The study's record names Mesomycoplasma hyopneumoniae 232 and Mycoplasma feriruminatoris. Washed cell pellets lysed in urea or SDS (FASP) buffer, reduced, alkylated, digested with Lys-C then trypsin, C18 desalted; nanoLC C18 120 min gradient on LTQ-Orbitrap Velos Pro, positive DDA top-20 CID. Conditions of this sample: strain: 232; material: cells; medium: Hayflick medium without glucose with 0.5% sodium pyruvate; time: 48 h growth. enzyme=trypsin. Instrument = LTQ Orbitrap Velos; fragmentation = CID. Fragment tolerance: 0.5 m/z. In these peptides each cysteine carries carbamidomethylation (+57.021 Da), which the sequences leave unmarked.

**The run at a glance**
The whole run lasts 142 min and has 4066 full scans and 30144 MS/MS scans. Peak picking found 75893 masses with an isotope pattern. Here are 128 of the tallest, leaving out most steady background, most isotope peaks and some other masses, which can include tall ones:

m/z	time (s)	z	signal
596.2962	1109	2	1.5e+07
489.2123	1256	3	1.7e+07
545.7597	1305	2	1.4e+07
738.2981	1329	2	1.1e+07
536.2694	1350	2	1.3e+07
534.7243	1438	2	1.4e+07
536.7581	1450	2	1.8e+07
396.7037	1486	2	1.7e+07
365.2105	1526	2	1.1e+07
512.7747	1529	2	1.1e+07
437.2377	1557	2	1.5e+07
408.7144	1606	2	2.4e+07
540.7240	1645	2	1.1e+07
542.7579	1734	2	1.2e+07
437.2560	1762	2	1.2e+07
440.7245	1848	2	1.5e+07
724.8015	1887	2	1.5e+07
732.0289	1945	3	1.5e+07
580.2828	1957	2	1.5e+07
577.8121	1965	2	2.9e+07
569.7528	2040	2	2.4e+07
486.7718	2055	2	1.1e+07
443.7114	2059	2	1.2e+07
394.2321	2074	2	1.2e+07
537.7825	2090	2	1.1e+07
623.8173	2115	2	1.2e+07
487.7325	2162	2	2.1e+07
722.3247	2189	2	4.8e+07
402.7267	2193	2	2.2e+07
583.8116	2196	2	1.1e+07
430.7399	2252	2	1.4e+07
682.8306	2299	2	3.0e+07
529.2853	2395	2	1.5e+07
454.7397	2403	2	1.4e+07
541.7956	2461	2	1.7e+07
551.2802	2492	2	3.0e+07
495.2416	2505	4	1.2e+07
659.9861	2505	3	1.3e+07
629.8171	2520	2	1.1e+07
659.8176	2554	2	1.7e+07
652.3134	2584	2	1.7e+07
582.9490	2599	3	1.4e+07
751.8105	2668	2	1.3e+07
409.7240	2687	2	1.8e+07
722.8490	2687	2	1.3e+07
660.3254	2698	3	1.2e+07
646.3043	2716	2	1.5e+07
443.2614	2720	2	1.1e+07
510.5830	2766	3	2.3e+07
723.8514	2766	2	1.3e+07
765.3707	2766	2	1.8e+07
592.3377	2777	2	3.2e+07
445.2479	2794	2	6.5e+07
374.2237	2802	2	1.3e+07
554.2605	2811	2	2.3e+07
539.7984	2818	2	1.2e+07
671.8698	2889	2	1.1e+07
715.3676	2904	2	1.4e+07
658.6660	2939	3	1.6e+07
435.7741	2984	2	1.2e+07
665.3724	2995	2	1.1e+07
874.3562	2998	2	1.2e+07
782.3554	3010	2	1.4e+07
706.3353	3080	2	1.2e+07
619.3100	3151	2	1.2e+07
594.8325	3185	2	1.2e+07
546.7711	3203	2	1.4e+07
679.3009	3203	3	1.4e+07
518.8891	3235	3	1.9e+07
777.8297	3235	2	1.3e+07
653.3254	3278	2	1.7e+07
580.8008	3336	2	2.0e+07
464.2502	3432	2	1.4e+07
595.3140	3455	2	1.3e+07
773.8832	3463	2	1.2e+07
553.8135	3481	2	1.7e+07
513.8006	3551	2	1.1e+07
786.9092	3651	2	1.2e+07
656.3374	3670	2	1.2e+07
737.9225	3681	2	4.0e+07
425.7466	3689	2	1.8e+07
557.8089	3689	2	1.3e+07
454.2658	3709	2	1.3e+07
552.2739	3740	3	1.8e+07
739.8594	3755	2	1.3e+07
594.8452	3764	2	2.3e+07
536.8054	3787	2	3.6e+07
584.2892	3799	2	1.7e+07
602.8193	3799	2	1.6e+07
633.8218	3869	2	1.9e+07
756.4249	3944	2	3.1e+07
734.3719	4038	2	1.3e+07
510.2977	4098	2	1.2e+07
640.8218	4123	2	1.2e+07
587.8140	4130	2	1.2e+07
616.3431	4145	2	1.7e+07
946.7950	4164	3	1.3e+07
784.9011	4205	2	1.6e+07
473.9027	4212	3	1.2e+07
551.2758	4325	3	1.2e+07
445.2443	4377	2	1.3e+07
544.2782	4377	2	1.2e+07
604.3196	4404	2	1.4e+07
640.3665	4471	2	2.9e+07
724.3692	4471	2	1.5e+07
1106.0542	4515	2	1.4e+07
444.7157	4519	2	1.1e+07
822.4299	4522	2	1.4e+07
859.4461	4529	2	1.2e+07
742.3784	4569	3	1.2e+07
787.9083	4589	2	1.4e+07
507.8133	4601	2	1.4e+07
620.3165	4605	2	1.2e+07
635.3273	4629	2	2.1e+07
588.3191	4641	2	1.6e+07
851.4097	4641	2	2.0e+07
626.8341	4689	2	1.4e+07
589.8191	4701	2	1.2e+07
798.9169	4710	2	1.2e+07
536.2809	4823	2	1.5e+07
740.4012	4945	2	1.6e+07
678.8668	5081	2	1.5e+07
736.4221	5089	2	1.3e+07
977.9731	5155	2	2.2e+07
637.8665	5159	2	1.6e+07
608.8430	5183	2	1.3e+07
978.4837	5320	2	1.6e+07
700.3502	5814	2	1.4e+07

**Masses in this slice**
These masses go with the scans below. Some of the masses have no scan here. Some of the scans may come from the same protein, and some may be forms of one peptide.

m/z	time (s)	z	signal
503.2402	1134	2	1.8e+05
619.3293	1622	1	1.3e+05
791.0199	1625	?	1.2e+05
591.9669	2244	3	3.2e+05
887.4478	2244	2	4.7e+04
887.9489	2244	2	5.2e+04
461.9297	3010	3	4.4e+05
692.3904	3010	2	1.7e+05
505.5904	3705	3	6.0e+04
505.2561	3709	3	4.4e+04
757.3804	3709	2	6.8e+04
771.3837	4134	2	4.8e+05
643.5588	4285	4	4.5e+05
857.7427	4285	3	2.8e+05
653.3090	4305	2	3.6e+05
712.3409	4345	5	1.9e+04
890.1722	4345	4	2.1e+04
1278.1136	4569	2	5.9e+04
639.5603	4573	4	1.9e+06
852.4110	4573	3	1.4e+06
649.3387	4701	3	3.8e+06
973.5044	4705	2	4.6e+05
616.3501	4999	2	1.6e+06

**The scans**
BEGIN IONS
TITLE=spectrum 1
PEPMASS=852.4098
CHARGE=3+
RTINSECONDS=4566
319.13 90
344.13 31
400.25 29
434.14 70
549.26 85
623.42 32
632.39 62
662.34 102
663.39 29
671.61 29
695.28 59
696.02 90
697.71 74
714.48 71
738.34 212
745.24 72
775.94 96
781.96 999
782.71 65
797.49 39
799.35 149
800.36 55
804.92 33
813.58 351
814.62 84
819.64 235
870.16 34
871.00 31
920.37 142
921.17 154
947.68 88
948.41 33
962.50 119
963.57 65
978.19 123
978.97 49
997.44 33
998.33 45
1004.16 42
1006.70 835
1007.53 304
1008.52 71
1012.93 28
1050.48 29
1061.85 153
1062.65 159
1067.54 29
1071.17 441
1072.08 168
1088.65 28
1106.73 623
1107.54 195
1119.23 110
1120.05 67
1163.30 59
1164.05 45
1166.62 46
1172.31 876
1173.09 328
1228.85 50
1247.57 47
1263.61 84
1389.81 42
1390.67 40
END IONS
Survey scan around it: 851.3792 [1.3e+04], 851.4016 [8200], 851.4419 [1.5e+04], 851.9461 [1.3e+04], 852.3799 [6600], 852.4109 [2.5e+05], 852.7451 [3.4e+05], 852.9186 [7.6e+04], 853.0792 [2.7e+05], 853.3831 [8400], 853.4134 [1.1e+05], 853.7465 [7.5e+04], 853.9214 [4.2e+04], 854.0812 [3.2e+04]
Peptide candidates:
1) VLMAEGDTIHVGQEIYHIDDGSR | almost certain
Identified fragments: 319.13 [y3], 434.14 [y4], 549.26 [y5], 662.34 [y6], 799.35 [y7], 962.50 [y8], 1389.81 [y12], 695.28 [y12 2+], 813.58 [y14 2+], 920.37 [y16 2+], 978.19 [y17 2+], 1006.70 [y18 2+], 1071.17 [y19 2+], 1106.73 [y20 2+], 738.34 [y20 3+], 1172.31 [y21 2+], 781.96 [y21 3+], 1228.85 [y22 2+], 819.64 [y22 3+], 344.13 [b3], 1067.54 [b10], 1166.62 [b11], 797.49 [b15 2+], 947.68 [b17 2+], 1004.16 [b18 2+], 1061.85 [b19 2+], 1119.23 [b20 2+], 663.39 [y6 iso1], 800.36 [y7 iso1], 963.57 [y8 iso1], 1390.67 [y12 iso1]

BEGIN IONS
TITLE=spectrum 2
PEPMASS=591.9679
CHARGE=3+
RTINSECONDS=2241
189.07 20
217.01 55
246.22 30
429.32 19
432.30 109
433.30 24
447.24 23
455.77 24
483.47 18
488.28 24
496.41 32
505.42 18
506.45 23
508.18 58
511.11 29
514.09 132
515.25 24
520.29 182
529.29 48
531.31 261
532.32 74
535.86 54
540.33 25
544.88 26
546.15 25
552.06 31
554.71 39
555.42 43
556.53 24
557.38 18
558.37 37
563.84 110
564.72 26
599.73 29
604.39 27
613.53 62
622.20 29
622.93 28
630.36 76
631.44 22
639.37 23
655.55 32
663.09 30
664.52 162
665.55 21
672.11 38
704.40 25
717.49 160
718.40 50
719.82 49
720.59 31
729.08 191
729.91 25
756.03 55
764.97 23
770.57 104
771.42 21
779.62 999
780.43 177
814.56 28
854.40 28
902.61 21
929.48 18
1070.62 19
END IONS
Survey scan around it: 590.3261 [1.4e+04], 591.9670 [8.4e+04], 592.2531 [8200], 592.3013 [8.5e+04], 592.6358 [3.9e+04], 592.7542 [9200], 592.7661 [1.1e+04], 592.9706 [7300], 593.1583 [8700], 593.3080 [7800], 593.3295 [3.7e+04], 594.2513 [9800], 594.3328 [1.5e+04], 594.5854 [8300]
Peptide candidates:
1) SETEEKPAGGASVVGEVK | almost certain
Identified fragments: 246.22 [y2], 432.30 [y4], 531.31 [y5], 630.36 [y6], 717.49 [y7], 902.61 [y10], 1070.62 [y12], 535.86 [y12 2+], 664.52 [y14 2+], 729.08 [y15 2+], 779.62 [y16 2+], 217.01 [b2], 447.24 [b4], 704.40 [b6], 929.48 [b9], 529.29 [b11 2+], 764.97 [b16 2+], 814.56 [b17 2+], 854.40 [b8-H2O], 563.84 [b12-H2O 2+], 189.07 [a2], 514.09 [y16-H2O 3+ or y5-NH3], 520.29 [b11-H2O 2+ or y16 3+], 770.57 [y16-H2O 2+ or y8-H2O], 433.30 [y4 iso1], 532.32 [y5 iso1], 631.44 [y6 iso1], 718.40 [y7 iso1]

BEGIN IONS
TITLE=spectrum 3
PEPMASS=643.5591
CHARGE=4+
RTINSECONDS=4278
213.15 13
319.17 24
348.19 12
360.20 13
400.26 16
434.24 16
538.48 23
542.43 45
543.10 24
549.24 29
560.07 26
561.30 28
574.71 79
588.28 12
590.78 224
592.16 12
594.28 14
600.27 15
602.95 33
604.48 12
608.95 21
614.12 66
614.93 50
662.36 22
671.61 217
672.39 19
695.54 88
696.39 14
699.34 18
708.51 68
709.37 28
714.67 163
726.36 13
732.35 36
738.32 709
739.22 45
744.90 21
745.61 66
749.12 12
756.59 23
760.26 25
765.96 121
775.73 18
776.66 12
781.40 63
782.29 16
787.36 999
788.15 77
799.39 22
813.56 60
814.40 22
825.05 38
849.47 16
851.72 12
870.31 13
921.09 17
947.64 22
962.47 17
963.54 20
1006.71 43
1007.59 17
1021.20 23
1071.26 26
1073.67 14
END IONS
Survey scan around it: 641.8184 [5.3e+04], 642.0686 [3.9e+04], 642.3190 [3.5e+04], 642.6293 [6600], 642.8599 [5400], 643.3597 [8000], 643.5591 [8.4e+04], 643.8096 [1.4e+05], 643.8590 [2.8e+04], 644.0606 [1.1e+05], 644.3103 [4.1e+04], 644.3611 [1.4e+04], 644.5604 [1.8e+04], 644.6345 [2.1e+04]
Against scan 1, the neutral mass is about 16.00 Da heavier. Shared peaks include that scan's y5, y6, y7, y12 2+, y14 2+, y18 2+, y19 2+ and y20 3+. Shifted by that mass, divided by the ion's charge: scan 1's y21 3+ to 787.36.
Peptide candidates:
1) VLM[+15.9949]AEGDTIHVGQEIYHIDDGSR | almost certain
Identified fragments: 319.17 [y3], 549.24 [y5], 662.36 [y6], 799.39 [y7], 538.48 [y9 2+], 602.95 [y10 2+], 695.54 [y12 2+], 744.90 [y13 2+], 813.56 [y14 2+], 1006.71 [y18 2+], 671.61 [y18 3+], 1071.26 [y19 2+], 714.67 [y19 3+], 738.32 [y20 3+], 787.36 [y21 3+], 732.35 [b7]

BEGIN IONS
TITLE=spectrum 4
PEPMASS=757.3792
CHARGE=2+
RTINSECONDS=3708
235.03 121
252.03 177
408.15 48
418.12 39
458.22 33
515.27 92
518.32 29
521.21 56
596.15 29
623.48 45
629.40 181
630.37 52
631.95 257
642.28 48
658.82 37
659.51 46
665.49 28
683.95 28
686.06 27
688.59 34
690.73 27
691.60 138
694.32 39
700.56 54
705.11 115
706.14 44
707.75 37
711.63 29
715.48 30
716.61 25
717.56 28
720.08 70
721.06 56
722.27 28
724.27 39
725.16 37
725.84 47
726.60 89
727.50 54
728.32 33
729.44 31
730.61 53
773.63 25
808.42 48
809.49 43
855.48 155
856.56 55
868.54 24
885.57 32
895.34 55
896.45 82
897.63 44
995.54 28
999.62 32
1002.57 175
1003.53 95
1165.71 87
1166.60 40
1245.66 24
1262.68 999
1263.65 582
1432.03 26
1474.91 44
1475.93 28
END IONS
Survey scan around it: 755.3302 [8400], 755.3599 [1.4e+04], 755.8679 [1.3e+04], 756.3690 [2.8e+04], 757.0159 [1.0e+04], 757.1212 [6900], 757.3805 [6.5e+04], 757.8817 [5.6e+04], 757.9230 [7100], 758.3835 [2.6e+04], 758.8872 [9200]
Peptide candidates:
1) NHPYFLINGGPER | almost certain
Identified fragments: 458.22 [y4], 515.27 [y5], 629.40 [y6], 855.48 [y8], 1002.57 [y9], 1165.71 [y10], 1262.68 [y11], 631.95 [y11 2+], 700.56 [y12 2+], 252.03 [b2], 885.57 [b7], 999.62 [b8], 1245.66 [y11-NH3], 691.60 [y12-H2O 2+], 235.03 [b2-NH3], 642.28 [b5-NH3], 868.54 [b7-NH3], 630.37 [y6 iso1], 856.56 [y8 iso1], 1003.53 [y9 iso1], 1166.60 [y10 iso1], 1263.65 [y11 iso1]

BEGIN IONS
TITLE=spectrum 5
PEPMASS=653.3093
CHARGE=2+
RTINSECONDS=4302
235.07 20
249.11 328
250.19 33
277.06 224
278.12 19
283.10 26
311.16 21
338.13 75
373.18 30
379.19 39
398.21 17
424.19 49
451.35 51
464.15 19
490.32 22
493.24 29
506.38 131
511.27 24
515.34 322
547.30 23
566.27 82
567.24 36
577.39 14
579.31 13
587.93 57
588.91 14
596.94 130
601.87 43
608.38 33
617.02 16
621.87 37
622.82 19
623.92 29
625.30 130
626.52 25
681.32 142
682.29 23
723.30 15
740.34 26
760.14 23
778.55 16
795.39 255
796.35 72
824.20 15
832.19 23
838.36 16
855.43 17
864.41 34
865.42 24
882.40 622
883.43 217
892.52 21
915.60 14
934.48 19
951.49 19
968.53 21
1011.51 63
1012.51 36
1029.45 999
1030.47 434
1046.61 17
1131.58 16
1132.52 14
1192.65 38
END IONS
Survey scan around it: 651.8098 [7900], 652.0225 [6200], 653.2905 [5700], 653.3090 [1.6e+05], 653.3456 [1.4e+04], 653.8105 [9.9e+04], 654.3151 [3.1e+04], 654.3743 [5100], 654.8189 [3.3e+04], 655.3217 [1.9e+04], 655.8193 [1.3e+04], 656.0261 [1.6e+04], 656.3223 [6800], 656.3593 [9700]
Peptide candidates:
1) LYFSNDDLYR | almost certain
Identified fragments: 338.13 [y2], 451.35 [y3], 566.27 [y4], 681.32 [y5], 795.39 [y6], 882.40 [y7], 1029.45 [y8], 515.34 [y8 2+], 1192.65 [y9], 596.94 [y9 2+], 277.06 [b2], 424.19 [b3], 511.27 [b4], 625.30 [b5], 740.34 [b6], 968.53 [b8], 864.41 [y7-H2O], 1011.51 [y8-H2O], 506.38 [y8-H2O 2+], 493.24 [b4-H2O], 608.38 [b5-NH3], 249.11 [a2], 567.24 [y4 iso1], 682.29 [y5 iso1], 796.35 [y6 iso1], 883.43 [y7 iso1], 1030.47 [y8 iso1]

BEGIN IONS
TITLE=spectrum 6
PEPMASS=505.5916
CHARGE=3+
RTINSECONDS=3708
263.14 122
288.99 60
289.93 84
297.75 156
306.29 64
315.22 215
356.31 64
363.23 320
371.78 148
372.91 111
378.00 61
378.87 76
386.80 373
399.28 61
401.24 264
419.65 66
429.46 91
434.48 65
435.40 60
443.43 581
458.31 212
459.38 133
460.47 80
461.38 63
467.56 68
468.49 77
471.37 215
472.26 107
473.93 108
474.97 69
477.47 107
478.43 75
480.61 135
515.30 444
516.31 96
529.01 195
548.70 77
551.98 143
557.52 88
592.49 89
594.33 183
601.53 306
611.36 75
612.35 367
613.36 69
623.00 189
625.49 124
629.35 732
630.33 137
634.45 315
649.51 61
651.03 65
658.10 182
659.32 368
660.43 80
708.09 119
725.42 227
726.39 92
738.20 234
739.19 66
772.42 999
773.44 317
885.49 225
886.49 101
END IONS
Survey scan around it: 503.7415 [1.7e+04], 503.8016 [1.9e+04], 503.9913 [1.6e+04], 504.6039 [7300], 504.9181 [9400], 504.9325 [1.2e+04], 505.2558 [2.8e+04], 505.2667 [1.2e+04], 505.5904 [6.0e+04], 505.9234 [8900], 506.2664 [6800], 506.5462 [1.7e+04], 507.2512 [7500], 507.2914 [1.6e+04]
Peptide candidates:
1) NHPYFLINGGPER via the M+1 peak | almost certain
Identified fragments: 401.24 [y3], 458.31 [y4], 515.30 [y5], 629.35 [y6], 315.22 [y6 2+], 371.78 [y7 2+], 659.32 [b5], 772.42 [b6], 386.80 [b6 2+], 885.49 [b7], 443.43 [b7 2+], 529.01 [b9 2+], 557.52 [b10 2+], 611.36 [y6-H2O], 306.29 [y6-H2O 2+], 725.42 [y7-NH3], 623.00 [y11-H2O 2+], 516.31 [y5 iso1], 630.33 [y6 iso1], 660.43 [b5 iso1], 726.39 [y7-NH3 iso1], 773.44 [b6 iso1], 886.49 [b7 iso1]

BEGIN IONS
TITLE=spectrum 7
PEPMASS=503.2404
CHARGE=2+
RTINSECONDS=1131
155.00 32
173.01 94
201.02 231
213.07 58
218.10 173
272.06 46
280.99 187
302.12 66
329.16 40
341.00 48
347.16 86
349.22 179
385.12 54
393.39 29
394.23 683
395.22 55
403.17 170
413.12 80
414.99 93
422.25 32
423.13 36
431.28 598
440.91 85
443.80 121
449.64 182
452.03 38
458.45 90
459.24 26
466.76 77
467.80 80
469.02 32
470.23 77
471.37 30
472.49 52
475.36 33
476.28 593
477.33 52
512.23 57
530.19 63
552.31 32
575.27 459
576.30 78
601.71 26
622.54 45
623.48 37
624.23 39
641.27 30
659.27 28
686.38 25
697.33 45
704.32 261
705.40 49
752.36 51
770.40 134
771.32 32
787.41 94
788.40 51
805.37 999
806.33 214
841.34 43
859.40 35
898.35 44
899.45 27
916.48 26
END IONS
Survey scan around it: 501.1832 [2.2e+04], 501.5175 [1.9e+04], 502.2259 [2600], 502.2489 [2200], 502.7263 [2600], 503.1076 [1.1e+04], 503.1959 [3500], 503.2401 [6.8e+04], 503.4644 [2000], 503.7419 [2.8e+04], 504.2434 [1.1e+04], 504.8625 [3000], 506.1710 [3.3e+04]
Peptide candidates:
1) AETEVEEAK | almost certain
Identified fragments: 218.10 [y2], 347.16 [y3], 476.28 [y4], 575.27 [y5], 704.32 [y6], 805.37 [y7], 467.80 [y8 2+], 201.02 [b2], 302.12 [b3], 431.28 [b4], 530.19 [b5], 659.27 [b6], 859.40 [b8], 329.16 [y3-H2O], 686.38 [y6-H2O], 787.41 [y7-H2O], 394.23 [y7-H2O 2+], 916.48 [y8-H2O], 413.12 [b4-H2O], 512.23 [b5-H2O], 641.27 [b6-H2O], 770.40 [b7-H2O], 841.34 [b8-H2O], 173.01 [a2], 403.17 [y7 2+ or a4], 477.33 [y4 iso1], 576.30 [y5 iso1], 705.40 [y6 iso1], 771.32 [b7-H2O iso1], 806.33 [y7 iso1]

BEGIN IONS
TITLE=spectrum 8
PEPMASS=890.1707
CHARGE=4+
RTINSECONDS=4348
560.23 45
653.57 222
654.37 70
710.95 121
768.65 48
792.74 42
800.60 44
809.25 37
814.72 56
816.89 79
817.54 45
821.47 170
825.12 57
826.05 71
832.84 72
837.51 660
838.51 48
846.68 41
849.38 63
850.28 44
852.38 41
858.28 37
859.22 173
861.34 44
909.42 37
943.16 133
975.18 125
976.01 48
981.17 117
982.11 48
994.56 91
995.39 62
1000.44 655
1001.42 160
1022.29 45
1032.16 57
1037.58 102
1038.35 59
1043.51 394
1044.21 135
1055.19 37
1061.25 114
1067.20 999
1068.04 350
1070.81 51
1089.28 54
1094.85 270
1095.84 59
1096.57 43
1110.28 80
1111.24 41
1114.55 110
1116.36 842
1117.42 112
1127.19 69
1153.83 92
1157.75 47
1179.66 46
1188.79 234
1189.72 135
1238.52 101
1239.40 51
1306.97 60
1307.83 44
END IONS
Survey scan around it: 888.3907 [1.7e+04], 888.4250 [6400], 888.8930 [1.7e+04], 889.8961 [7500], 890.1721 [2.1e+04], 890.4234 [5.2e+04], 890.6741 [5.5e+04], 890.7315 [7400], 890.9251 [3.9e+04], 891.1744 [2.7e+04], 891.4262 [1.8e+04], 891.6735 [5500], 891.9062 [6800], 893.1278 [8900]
Relative to scan 3, this peptide measures about 986.45 Da heavier. Moved by the same mass, divided by the ion's charge: that scan's y12 2+ to 1188.79 (y21 2+ here), y13 2+ to 1238.52 (y22 2+ here), y18 3+ to 1000.44 (y27 3+ here), y19 3+ to 1043.51 (y28 3+ here), y20 3+ to 1067.20 (y29 3+ here).
Peptide candidates:
1) VLM[+15.9949]AEGDTIHVGQEIYHIDDGSRAETEVEEAK | almost certain
Identified fragments: 653.57 [y12 2+], 710.95 [y13 2+], 975.18 [y17 2+], 1188.79 [y21 2+], 1238.52 [y22 2+], 943.16 [y25 3+], 981.17 [y26 3+], 1000.44 [y27 3+], 1043.51 [y28 3+], 1067.20 [y29 3+], 1153.83 [y31 3+], 560.23 [b5], 1127.19 [b20 2+], 1114.55 [b30 3+]

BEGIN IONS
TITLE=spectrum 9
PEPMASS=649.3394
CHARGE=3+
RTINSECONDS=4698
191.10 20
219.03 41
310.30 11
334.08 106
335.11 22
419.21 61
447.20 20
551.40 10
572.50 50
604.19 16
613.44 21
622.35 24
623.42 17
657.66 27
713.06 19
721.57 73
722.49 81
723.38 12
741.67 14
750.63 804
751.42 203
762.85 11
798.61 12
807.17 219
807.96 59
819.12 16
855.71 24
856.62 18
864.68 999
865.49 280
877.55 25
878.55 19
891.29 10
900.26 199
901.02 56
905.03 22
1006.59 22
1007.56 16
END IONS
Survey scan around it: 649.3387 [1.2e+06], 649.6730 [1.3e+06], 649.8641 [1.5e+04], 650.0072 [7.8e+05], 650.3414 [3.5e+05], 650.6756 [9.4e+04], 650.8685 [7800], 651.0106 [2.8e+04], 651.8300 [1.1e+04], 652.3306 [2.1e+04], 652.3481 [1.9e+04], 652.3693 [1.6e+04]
Peptide candidates:
1) FADIGEGLHEGVVAQIYK | almost certain
Identified fragments: 622.35 [y5], 877.55 [y8], 1006.59 [y9], 572.50 [y10 2+], 657.66 [y12 2+], 750.63 [y14 2+], 807.17 [y15 2+], 864.68 [y16 2+], 219.03 [b2], 334.08 [b3], 447.20 [b4], 613.44 [b12 2+], 191.10 [a2], 419.21 [a4], 900.26 [y17 2+ or b17 2+], 1007.56 [y9 iso1]

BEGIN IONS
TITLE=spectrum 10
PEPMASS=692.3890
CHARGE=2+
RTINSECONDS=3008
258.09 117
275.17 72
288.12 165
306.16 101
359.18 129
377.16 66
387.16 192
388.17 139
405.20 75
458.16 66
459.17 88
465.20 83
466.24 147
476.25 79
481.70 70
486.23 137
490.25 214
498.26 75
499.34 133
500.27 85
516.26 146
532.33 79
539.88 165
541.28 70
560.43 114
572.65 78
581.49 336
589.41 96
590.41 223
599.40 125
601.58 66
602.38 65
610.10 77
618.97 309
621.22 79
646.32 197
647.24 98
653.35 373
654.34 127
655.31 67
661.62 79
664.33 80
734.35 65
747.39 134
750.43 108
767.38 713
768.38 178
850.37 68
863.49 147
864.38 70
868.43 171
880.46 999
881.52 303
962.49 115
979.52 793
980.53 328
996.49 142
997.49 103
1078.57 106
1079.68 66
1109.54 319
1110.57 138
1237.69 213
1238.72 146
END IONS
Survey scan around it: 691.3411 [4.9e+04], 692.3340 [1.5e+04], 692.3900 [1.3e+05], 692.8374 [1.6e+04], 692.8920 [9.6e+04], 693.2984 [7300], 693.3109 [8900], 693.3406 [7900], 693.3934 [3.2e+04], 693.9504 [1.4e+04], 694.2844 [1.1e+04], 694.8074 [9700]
Peptide candidates:
1) FGTVVLNHQIQK | almost certain
Identified fragments: 275.17 [y2], 516.26 [y4], 653.35 [y5], 767.38 [y6], 880.46 [y7], 979.52 [y8], 1078.57 [y9], 539.88 [y9 2+], 590.41 [y10 2+], 618.97 [y11 2+], 306.16 [b3], 405.20 [b4], 868.43 [b8], 996.49 [b9], 1109.54 [b10], 1237.69 [b11], 258.09 [y2-NH3], 498.26 [y4-H2O], 750.43 [y6-NH3], 863.49 [y7-NH3], 962.49 [y8-NH3], 581.49 [y10-H2O 2+], 288.12 [b3-H2O], 387.16 [b4-H2O], 486.23 [b5-H2O], 599.40 [b6-H2O], 850.37 [b8-H2O], 377.16 [a4], 476.25 [a5], 654.34 [y5 iso1], 768.38 [y6 iso1], 864.38 [y7-NH3 iso1], 881.52 [y7 iso1], 980.53 [y8 iso1], 997.49 [b9 iso1], 1079.68 [y9 iso1], 1110.57 [b10 iso1], 1238.72 [b11 iso1]

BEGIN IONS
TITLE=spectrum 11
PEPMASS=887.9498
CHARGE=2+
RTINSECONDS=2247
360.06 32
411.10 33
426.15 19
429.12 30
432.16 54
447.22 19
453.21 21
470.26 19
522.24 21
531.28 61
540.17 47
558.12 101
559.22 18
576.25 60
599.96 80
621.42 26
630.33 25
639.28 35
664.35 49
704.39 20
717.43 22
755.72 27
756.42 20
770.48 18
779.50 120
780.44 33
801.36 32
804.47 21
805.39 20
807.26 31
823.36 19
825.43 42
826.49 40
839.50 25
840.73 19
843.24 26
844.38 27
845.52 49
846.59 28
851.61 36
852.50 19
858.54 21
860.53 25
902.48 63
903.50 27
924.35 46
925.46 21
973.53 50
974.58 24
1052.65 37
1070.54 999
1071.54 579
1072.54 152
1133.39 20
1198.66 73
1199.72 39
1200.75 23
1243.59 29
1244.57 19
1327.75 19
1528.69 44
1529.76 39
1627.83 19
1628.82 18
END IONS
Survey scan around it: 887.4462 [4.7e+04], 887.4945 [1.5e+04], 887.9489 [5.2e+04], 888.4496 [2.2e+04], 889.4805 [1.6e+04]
Peptide candidates:
1) SETEEKPAGGASVVGEVK via the M+1 peak | almost certain
Identified fragments: 432.16 [y4], 531.28 [y5], 630.33 [y6], 717.43 [y7], 845.52 [y9], 902.48 [y10], 973.53 [y11], 1070.54 [y12], 1198.66 [y13], 599.96 [y13 2+], 664.35 [y14 2+], 779.50 [y16 2+], 576.25 [b5], 704.39 [b6], 801.36 [b7], 1243.59 [b13], 1528.69 [b16], 1627.83 [b17], 1052.65 [y12-H2O], 429.12 [b4-H2O], 558.12 [b5-H2O], 844.38 [a8], 559.22 [b5-H2O iso1], 846.59 [y9 iso1], 903.50 [y10 iso1], 974.58 [y11 iso1], 1071.54 [y12 iso1], 1199.72 [y13 iso1], 1244.57 [b13 iso1], 1529.76 [b16 iso1], 1628.82 [b17 iso1]

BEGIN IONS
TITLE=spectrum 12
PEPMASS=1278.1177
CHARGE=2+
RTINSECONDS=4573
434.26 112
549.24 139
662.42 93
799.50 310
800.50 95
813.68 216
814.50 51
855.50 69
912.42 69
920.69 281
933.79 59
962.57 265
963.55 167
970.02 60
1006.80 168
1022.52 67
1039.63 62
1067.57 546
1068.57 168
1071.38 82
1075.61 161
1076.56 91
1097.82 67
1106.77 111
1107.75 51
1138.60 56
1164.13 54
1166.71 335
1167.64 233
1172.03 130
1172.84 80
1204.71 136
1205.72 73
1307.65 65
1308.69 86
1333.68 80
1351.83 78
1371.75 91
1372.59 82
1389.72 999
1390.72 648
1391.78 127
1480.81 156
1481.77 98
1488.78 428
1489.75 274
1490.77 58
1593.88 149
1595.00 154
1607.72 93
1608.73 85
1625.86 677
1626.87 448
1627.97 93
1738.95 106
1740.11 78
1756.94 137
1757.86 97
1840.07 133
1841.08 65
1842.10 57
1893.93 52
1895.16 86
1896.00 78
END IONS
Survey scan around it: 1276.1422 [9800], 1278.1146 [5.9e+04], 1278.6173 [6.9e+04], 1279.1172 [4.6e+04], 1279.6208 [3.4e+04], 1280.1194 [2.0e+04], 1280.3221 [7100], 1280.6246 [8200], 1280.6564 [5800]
Same neutral mass as scan 1, at another charge and at about the same time. Shared peaks include scan 1's y8, y12, y14 2+, y16 2+, y18 2+, y19 2+, y20 2+ and y21 2+.
Peptide candidates:
1) VLMAEGDTIHVGQEIYHIDDGSR | almost certain
Identified fragments: 434.26 [y4], 549.24 [y5], 662.42 [y6], 799.50 [y7], 962.57 [y8], 1075.61 [y9], 1204.71 [y10], 1389.72 [y12], 1488.78 [y13], 1625.86 [y14], 813.68 [y14 2+], 1738.95 [y15], 1840.07 [y16], 920.69 [y16 2+], 1006.80 [y18 2+], 1071.38 [y19 2+], 1106.77 [y20 2+], 1172.03 [y21 2+], 1067.57 [b10], 1166.71 [b11], 1351.83 [b13], 1480.81 [b14], 1593.88 [b15], 1756.94 [b16], 1893.93 [b17], 1371.75 [y12-H2O], 1097.82 [y20-H2O 2+], 912.42 [b9-H2O], 1333.68 [b13-H2O], 1039.63 [a10], 800.50 [y7 iso1], 963.55 [y8 iso1], 1068.57 [b10 iso1], 1076.56 [y9 iso1], 1167.64 [b11 iso1], 1372.59 [y12-H2O iso1], 1390.72 [y12 iso1], 1481.77 [b14 iso1], 1489.75 [y13 iso1], 1595.00 [b15 iso1], 1626.87 [y14 iso1], 1740.11 [y15 iso1], 1757.86 [b16 iso1], 1841.08 [y16 iso1]

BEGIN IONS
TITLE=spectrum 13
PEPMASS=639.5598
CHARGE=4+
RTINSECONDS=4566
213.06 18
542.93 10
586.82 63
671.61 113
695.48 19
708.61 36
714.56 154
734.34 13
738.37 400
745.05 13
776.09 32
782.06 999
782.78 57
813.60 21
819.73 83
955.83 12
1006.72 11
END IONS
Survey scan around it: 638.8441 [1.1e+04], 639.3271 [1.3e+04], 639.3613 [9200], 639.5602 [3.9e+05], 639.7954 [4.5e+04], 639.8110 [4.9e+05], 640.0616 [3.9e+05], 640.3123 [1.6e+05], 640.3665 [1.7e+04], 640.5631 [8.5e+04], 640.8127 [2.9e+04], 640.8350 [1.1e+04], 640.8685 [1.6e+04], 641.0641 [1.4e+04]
The same neutral mass as scan 1, at another charge and at about the same time. Shared peaks include that scan's y20 3+, y21 3+ and y22 3+.
Peptide candidates:
1) VLMAEGDTIHVGQEIYHIDDGSR | highly likely
Identified fragments: 671.61 [y18 3+], 714.56 [y19 3+], 738.37 [y20 3+], 782.06 [y21 3+], 819.73 [y22 3+]

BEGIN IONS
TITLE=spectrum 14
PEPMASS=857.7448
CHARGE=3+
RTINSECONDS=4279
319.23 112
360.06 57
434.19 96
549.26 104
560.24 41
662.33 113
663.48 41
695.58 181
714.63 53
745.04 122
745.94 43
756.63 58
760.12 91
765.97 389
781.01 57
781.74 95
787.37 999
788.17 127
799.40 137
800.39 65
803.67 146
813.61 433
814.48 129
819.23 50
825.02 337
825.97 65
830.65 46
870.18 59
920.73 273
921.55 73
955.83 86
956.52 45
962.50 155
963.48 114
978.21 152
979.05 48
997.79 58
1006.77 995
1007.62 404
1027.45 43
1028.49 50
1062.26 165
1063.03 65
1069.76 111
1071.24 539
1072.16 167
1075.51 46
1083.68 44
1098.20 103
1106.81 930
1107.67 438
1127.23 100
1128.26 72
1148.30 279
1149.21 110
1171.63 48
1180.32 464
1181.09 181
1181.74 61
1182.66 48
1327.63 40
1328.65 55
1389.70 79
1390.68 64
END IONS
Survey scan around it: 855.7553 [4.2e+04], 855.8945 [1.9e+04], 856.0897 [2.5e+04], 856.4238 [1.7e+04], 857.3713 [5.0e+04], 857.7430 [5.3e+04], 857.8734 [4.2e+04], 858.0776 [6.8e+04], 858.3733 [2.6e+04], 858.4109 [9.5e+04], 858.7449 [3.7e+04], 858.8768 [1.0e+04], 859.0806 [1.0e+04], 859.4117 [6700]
The same neutral mass as scan 3, in a different charge state and at about the same time. The peaks in common include that scan's y6, y7, y12 2+, y13 2+, y14 2+, y18 2+, y19 2+ and y21 3+.
Peptide candidates:
1) VLM[+15.9949]AEGDTIHVGQEIYHIDDGSR | almost certain
Identified fragments: 319.23 [y3], 434.19 [y4], 549.26 [y5], 662.33 [y6], 799.40 [y7], 962.50 [y8], 1075.51 [y9], 1389.70 [y12], 695.58 [y12 2+], 745.04 [y13 2+], 813.61 [y14 2+], 870.18 [y15 2+], 920.73 [y16 2+], 978.21 [y17 2+], 1006.77 [y18 2+], 1071.24 [y19 2+], 1106.81 [y20 2+], 1180.32 [y21 2+], 787.37 [y21 3+], 825.02 [y22 3+], 360.06 [b3], 560.24 [b5], 1083.68 [b10], 955.83 [b17 2+], 1069.76 [b19 2+], 1127.23 [b20 2+], 1062.26 [y19-H2O 2+], 663.48 [y6 iso1], 800.39 [y7 iso1], 963.48 [y8 iso1], 1390.68 [y12 iso1]

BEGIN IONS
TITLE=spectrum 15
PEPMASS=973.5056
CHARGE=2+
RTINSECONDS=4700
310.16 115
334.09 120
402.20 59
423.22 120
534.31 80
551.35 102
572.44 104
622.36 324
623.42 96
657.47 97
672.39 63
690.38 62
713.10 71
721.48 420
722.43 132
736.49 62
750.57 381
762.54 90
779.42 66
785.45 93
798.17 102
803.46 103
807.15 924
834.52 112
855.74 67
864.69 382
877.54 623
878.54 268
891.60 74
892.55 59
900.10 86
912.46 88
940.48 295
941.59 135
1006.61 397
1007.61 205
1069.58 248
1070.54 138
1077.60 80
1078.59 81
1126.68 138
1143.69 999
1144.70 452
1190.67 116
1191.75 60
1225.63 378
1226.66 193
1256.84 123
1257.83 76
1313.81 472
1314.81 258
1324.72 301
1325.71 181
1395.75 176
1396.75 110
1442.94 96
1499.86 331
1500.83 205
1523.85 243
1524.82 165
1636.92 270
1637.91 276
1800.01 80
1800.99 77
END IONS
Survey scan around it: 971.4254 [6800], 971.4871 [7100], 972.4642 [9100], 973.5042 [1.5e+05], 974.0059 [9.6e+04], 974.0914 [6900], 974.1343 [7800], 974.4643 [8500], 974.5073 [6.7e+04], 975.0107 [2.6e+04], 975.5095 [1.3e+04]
The same neutral mass as scan 9, at another charge and at about the same time. Recurring here: scan 9's y5, y8, y9, y10 2+, y12 2+, y14 2+, y15 2+ and y16 2+.
Peptide candidates:
1) FADIGEGLHEGVVAQIYK | almost certain
Identified fragments: 310.16 [y2], 423.22 [y3], 551.35 [y4], 622.36 [y5], 721.48 [y6], 877.54 [y8], 1006.61 [y9], 1143.69 [y10], 572.44 [y10 2+], 1256.84 [y11], 1313.81 [y12], 657.47 [y12 2+], 1442.94 [y13], 1499.86 [y14], 750.57 [y14 2+], 807.15 [y15 2+], 864.69 [y16 2+], 900.10 [y17 2+], 334.09 [b3], 690.38 [b7], 803.46 [b8], 940.48 [b9], 1069.58 [b10], 1225.63 [b12], 1324.72 [b13], 1395.75 [b14], 1523.85 [b15], 762.54 [b15 2+], 1636.92 [b16], 1800.01 [b17], 534.31 [y4-NH3], 713.10 [y13-H2O 2+], 798.17 [y15-H2O 2+], 855.74 [y16-H2O 2+], 672.39 [b7-H2O], 785.45 [b8-H2O], 1126.68 [y10-NH3 or b11], 623.42 [y5 iso1], 722.43 [y6 iso1], 878.54 [y8 iso1], 941.59 [b9 iso1], 1007.61 [y9 iso1], 1070.54 [b10 iso1], 1144.70 [y10 iso1], 1226.66 [b12 iso1], 1257.83 [y11 iso1], 1314.81 [y12 iso1], 1325.71 [b13 iso1], 1396.75 [b14 iso1], 1500.83 [y14 iso1], 1524.82 [b15 iso1], 1637.91 [b16 iso1], 1800.99 [b17 iso1]

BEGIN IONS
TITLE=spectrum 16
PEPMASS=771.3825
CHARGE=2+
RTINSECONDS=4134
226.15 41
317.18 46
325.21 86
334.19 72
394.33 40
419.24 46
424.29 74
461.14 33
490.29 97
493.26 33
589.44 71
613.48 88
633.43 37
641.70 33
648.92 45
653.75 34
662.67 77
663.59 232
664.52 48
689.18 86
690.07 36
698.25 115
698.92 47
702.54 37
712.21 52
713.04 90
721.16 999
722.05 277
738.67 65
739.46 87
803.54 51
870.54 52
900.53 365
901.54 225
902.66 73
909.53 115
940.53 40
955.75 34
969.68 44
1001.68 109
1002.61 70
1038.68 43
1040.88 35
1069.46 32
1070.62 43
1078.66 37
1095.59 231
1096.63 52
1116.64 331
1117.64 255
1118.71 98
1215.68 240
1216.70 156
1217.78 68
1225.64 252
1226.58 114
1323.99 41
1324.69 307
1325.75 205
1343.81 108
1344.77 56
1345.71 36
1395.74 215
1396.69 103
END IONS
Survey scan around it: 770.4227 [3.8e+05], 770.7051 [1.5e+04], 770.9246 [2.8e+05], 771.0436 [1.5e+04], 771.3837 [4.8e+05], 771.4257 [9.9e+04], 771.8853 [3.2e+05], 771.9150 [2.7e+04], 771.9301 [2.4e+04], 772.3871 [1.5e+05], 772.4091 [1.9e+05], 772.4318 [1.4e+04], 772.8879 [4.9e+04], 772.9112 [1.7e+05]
Against scan 15, this peptide measures about 404.25 Da lighter. Recurring here: that scan's b3, b8, b9, b10, b12, b13 and b14. Shifted by that mass: scan 15's y6 to 317.18 (y3 here), y10 to 739.46 (y7 here), y12 to 909.53 (y9 here), y13 to 1038.68 (y10 here), y14 to 1095.59 (y11 here).
Peptide candidates:
1) FADIGEGLHEGVVAQ | almost certain
Identified fragments: 317.18 [y3], 739.46 [y7], 909.53 [y9], 1038.68 [y10], 1095.59 [y11], 334.19 [b3], 633.43 [b6], 803.54 [b8], 940.53 [b9], 1069.46 [b10], 1225.64 [b12], 613.48 [b12 2+], 1324.69 [b13], 1395.74 [b14], 419.24 [a4], 698.25 [y14 2+ or b14 2+], 1096.63 [y11 iso1], 1226.58 [b12 iso1], 1325.75 [b13 iso1], 1396.69 [b14 iso1]

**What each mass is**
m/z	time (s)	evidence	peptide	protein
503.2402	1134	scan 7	AETEVEEAK	pdhD
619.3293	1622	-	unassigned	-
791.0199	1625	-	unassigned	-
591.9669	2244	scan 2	SETEEKPAGGASVVGEVK	pdhD
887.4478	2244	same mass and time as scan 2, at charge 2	SETEEKPAGGASVVGEVK	pdhD
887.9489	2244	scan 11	SETEEKPAGGASVVGEVK via the M+1 peak	pdhD
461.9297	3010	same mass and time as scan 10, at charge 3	FGTVVLNHQIQK	mhp023
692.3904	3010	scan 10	FGTVVLNHQIQK	mhp023
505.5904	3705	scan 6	NHPYFLINGGPER via the M+1 peak	mhp023
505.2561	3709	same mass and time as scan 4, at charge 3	NHPYFLINGGPER	mhp023
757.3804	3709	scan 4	NHPYFLINGGPER	mhp023
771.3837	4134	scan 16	FADIGEGLHEGVVAQ	pdhD
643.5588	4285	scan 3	VLM[+15.9949]AEGDTIHVGQEIYHIDDGSR	pdhD
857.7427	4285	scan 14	VLM[+15.9949]AEGDTIHVGQEIYHIDDGSR	pdhD
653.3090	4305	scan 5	LYFSNDDLYR	mhp023
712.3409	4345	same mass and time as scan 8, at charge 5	VLM[+15.9949]AEGDTIHVGQEIYHIDDGSRAETEVEEAK	pdhD
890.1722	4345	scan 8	VLM[+15.9949]AEGDTIHVGQEIYHIDDGSRAETEVEEAK	pdhD
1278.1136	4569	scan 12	VLMAEGDTIHVGQEIYHIDDGSR	pdhD
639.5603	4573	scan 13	VLMAEGDTIHVGQEIYHIDDGSR	pdhD
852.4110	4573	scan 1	VLMAEGDTIHVGQEIYHIDDGSR	pdhD
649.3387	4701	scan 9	FADIGEGLHEGVVAQIYK	pdhD
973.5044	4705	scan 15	FADIGEGLHEGVVAQIYK	pdhD
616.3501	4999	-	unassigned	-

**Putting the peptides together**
- Scans 1, 2, 3, 7, 8, 9, 11, 12, 13, 14, 15 and 16: 6 peptides of Dihydrolipoyl dehydrogenase (pdhD, Q600F1, Mesomycoplasma hyopneumoniae). These scans cover residues 6-23 and 58-107 of its 615 residues.
- Scans 4, 5, 6 and 10: 3 peptides of ABC transporter ATP binding protein (mhp023, Q602C7, Mesomycoplasma hyopneumoniae). These scans cover residues 580-591, 603-612 and 620-632 of its 775 residues.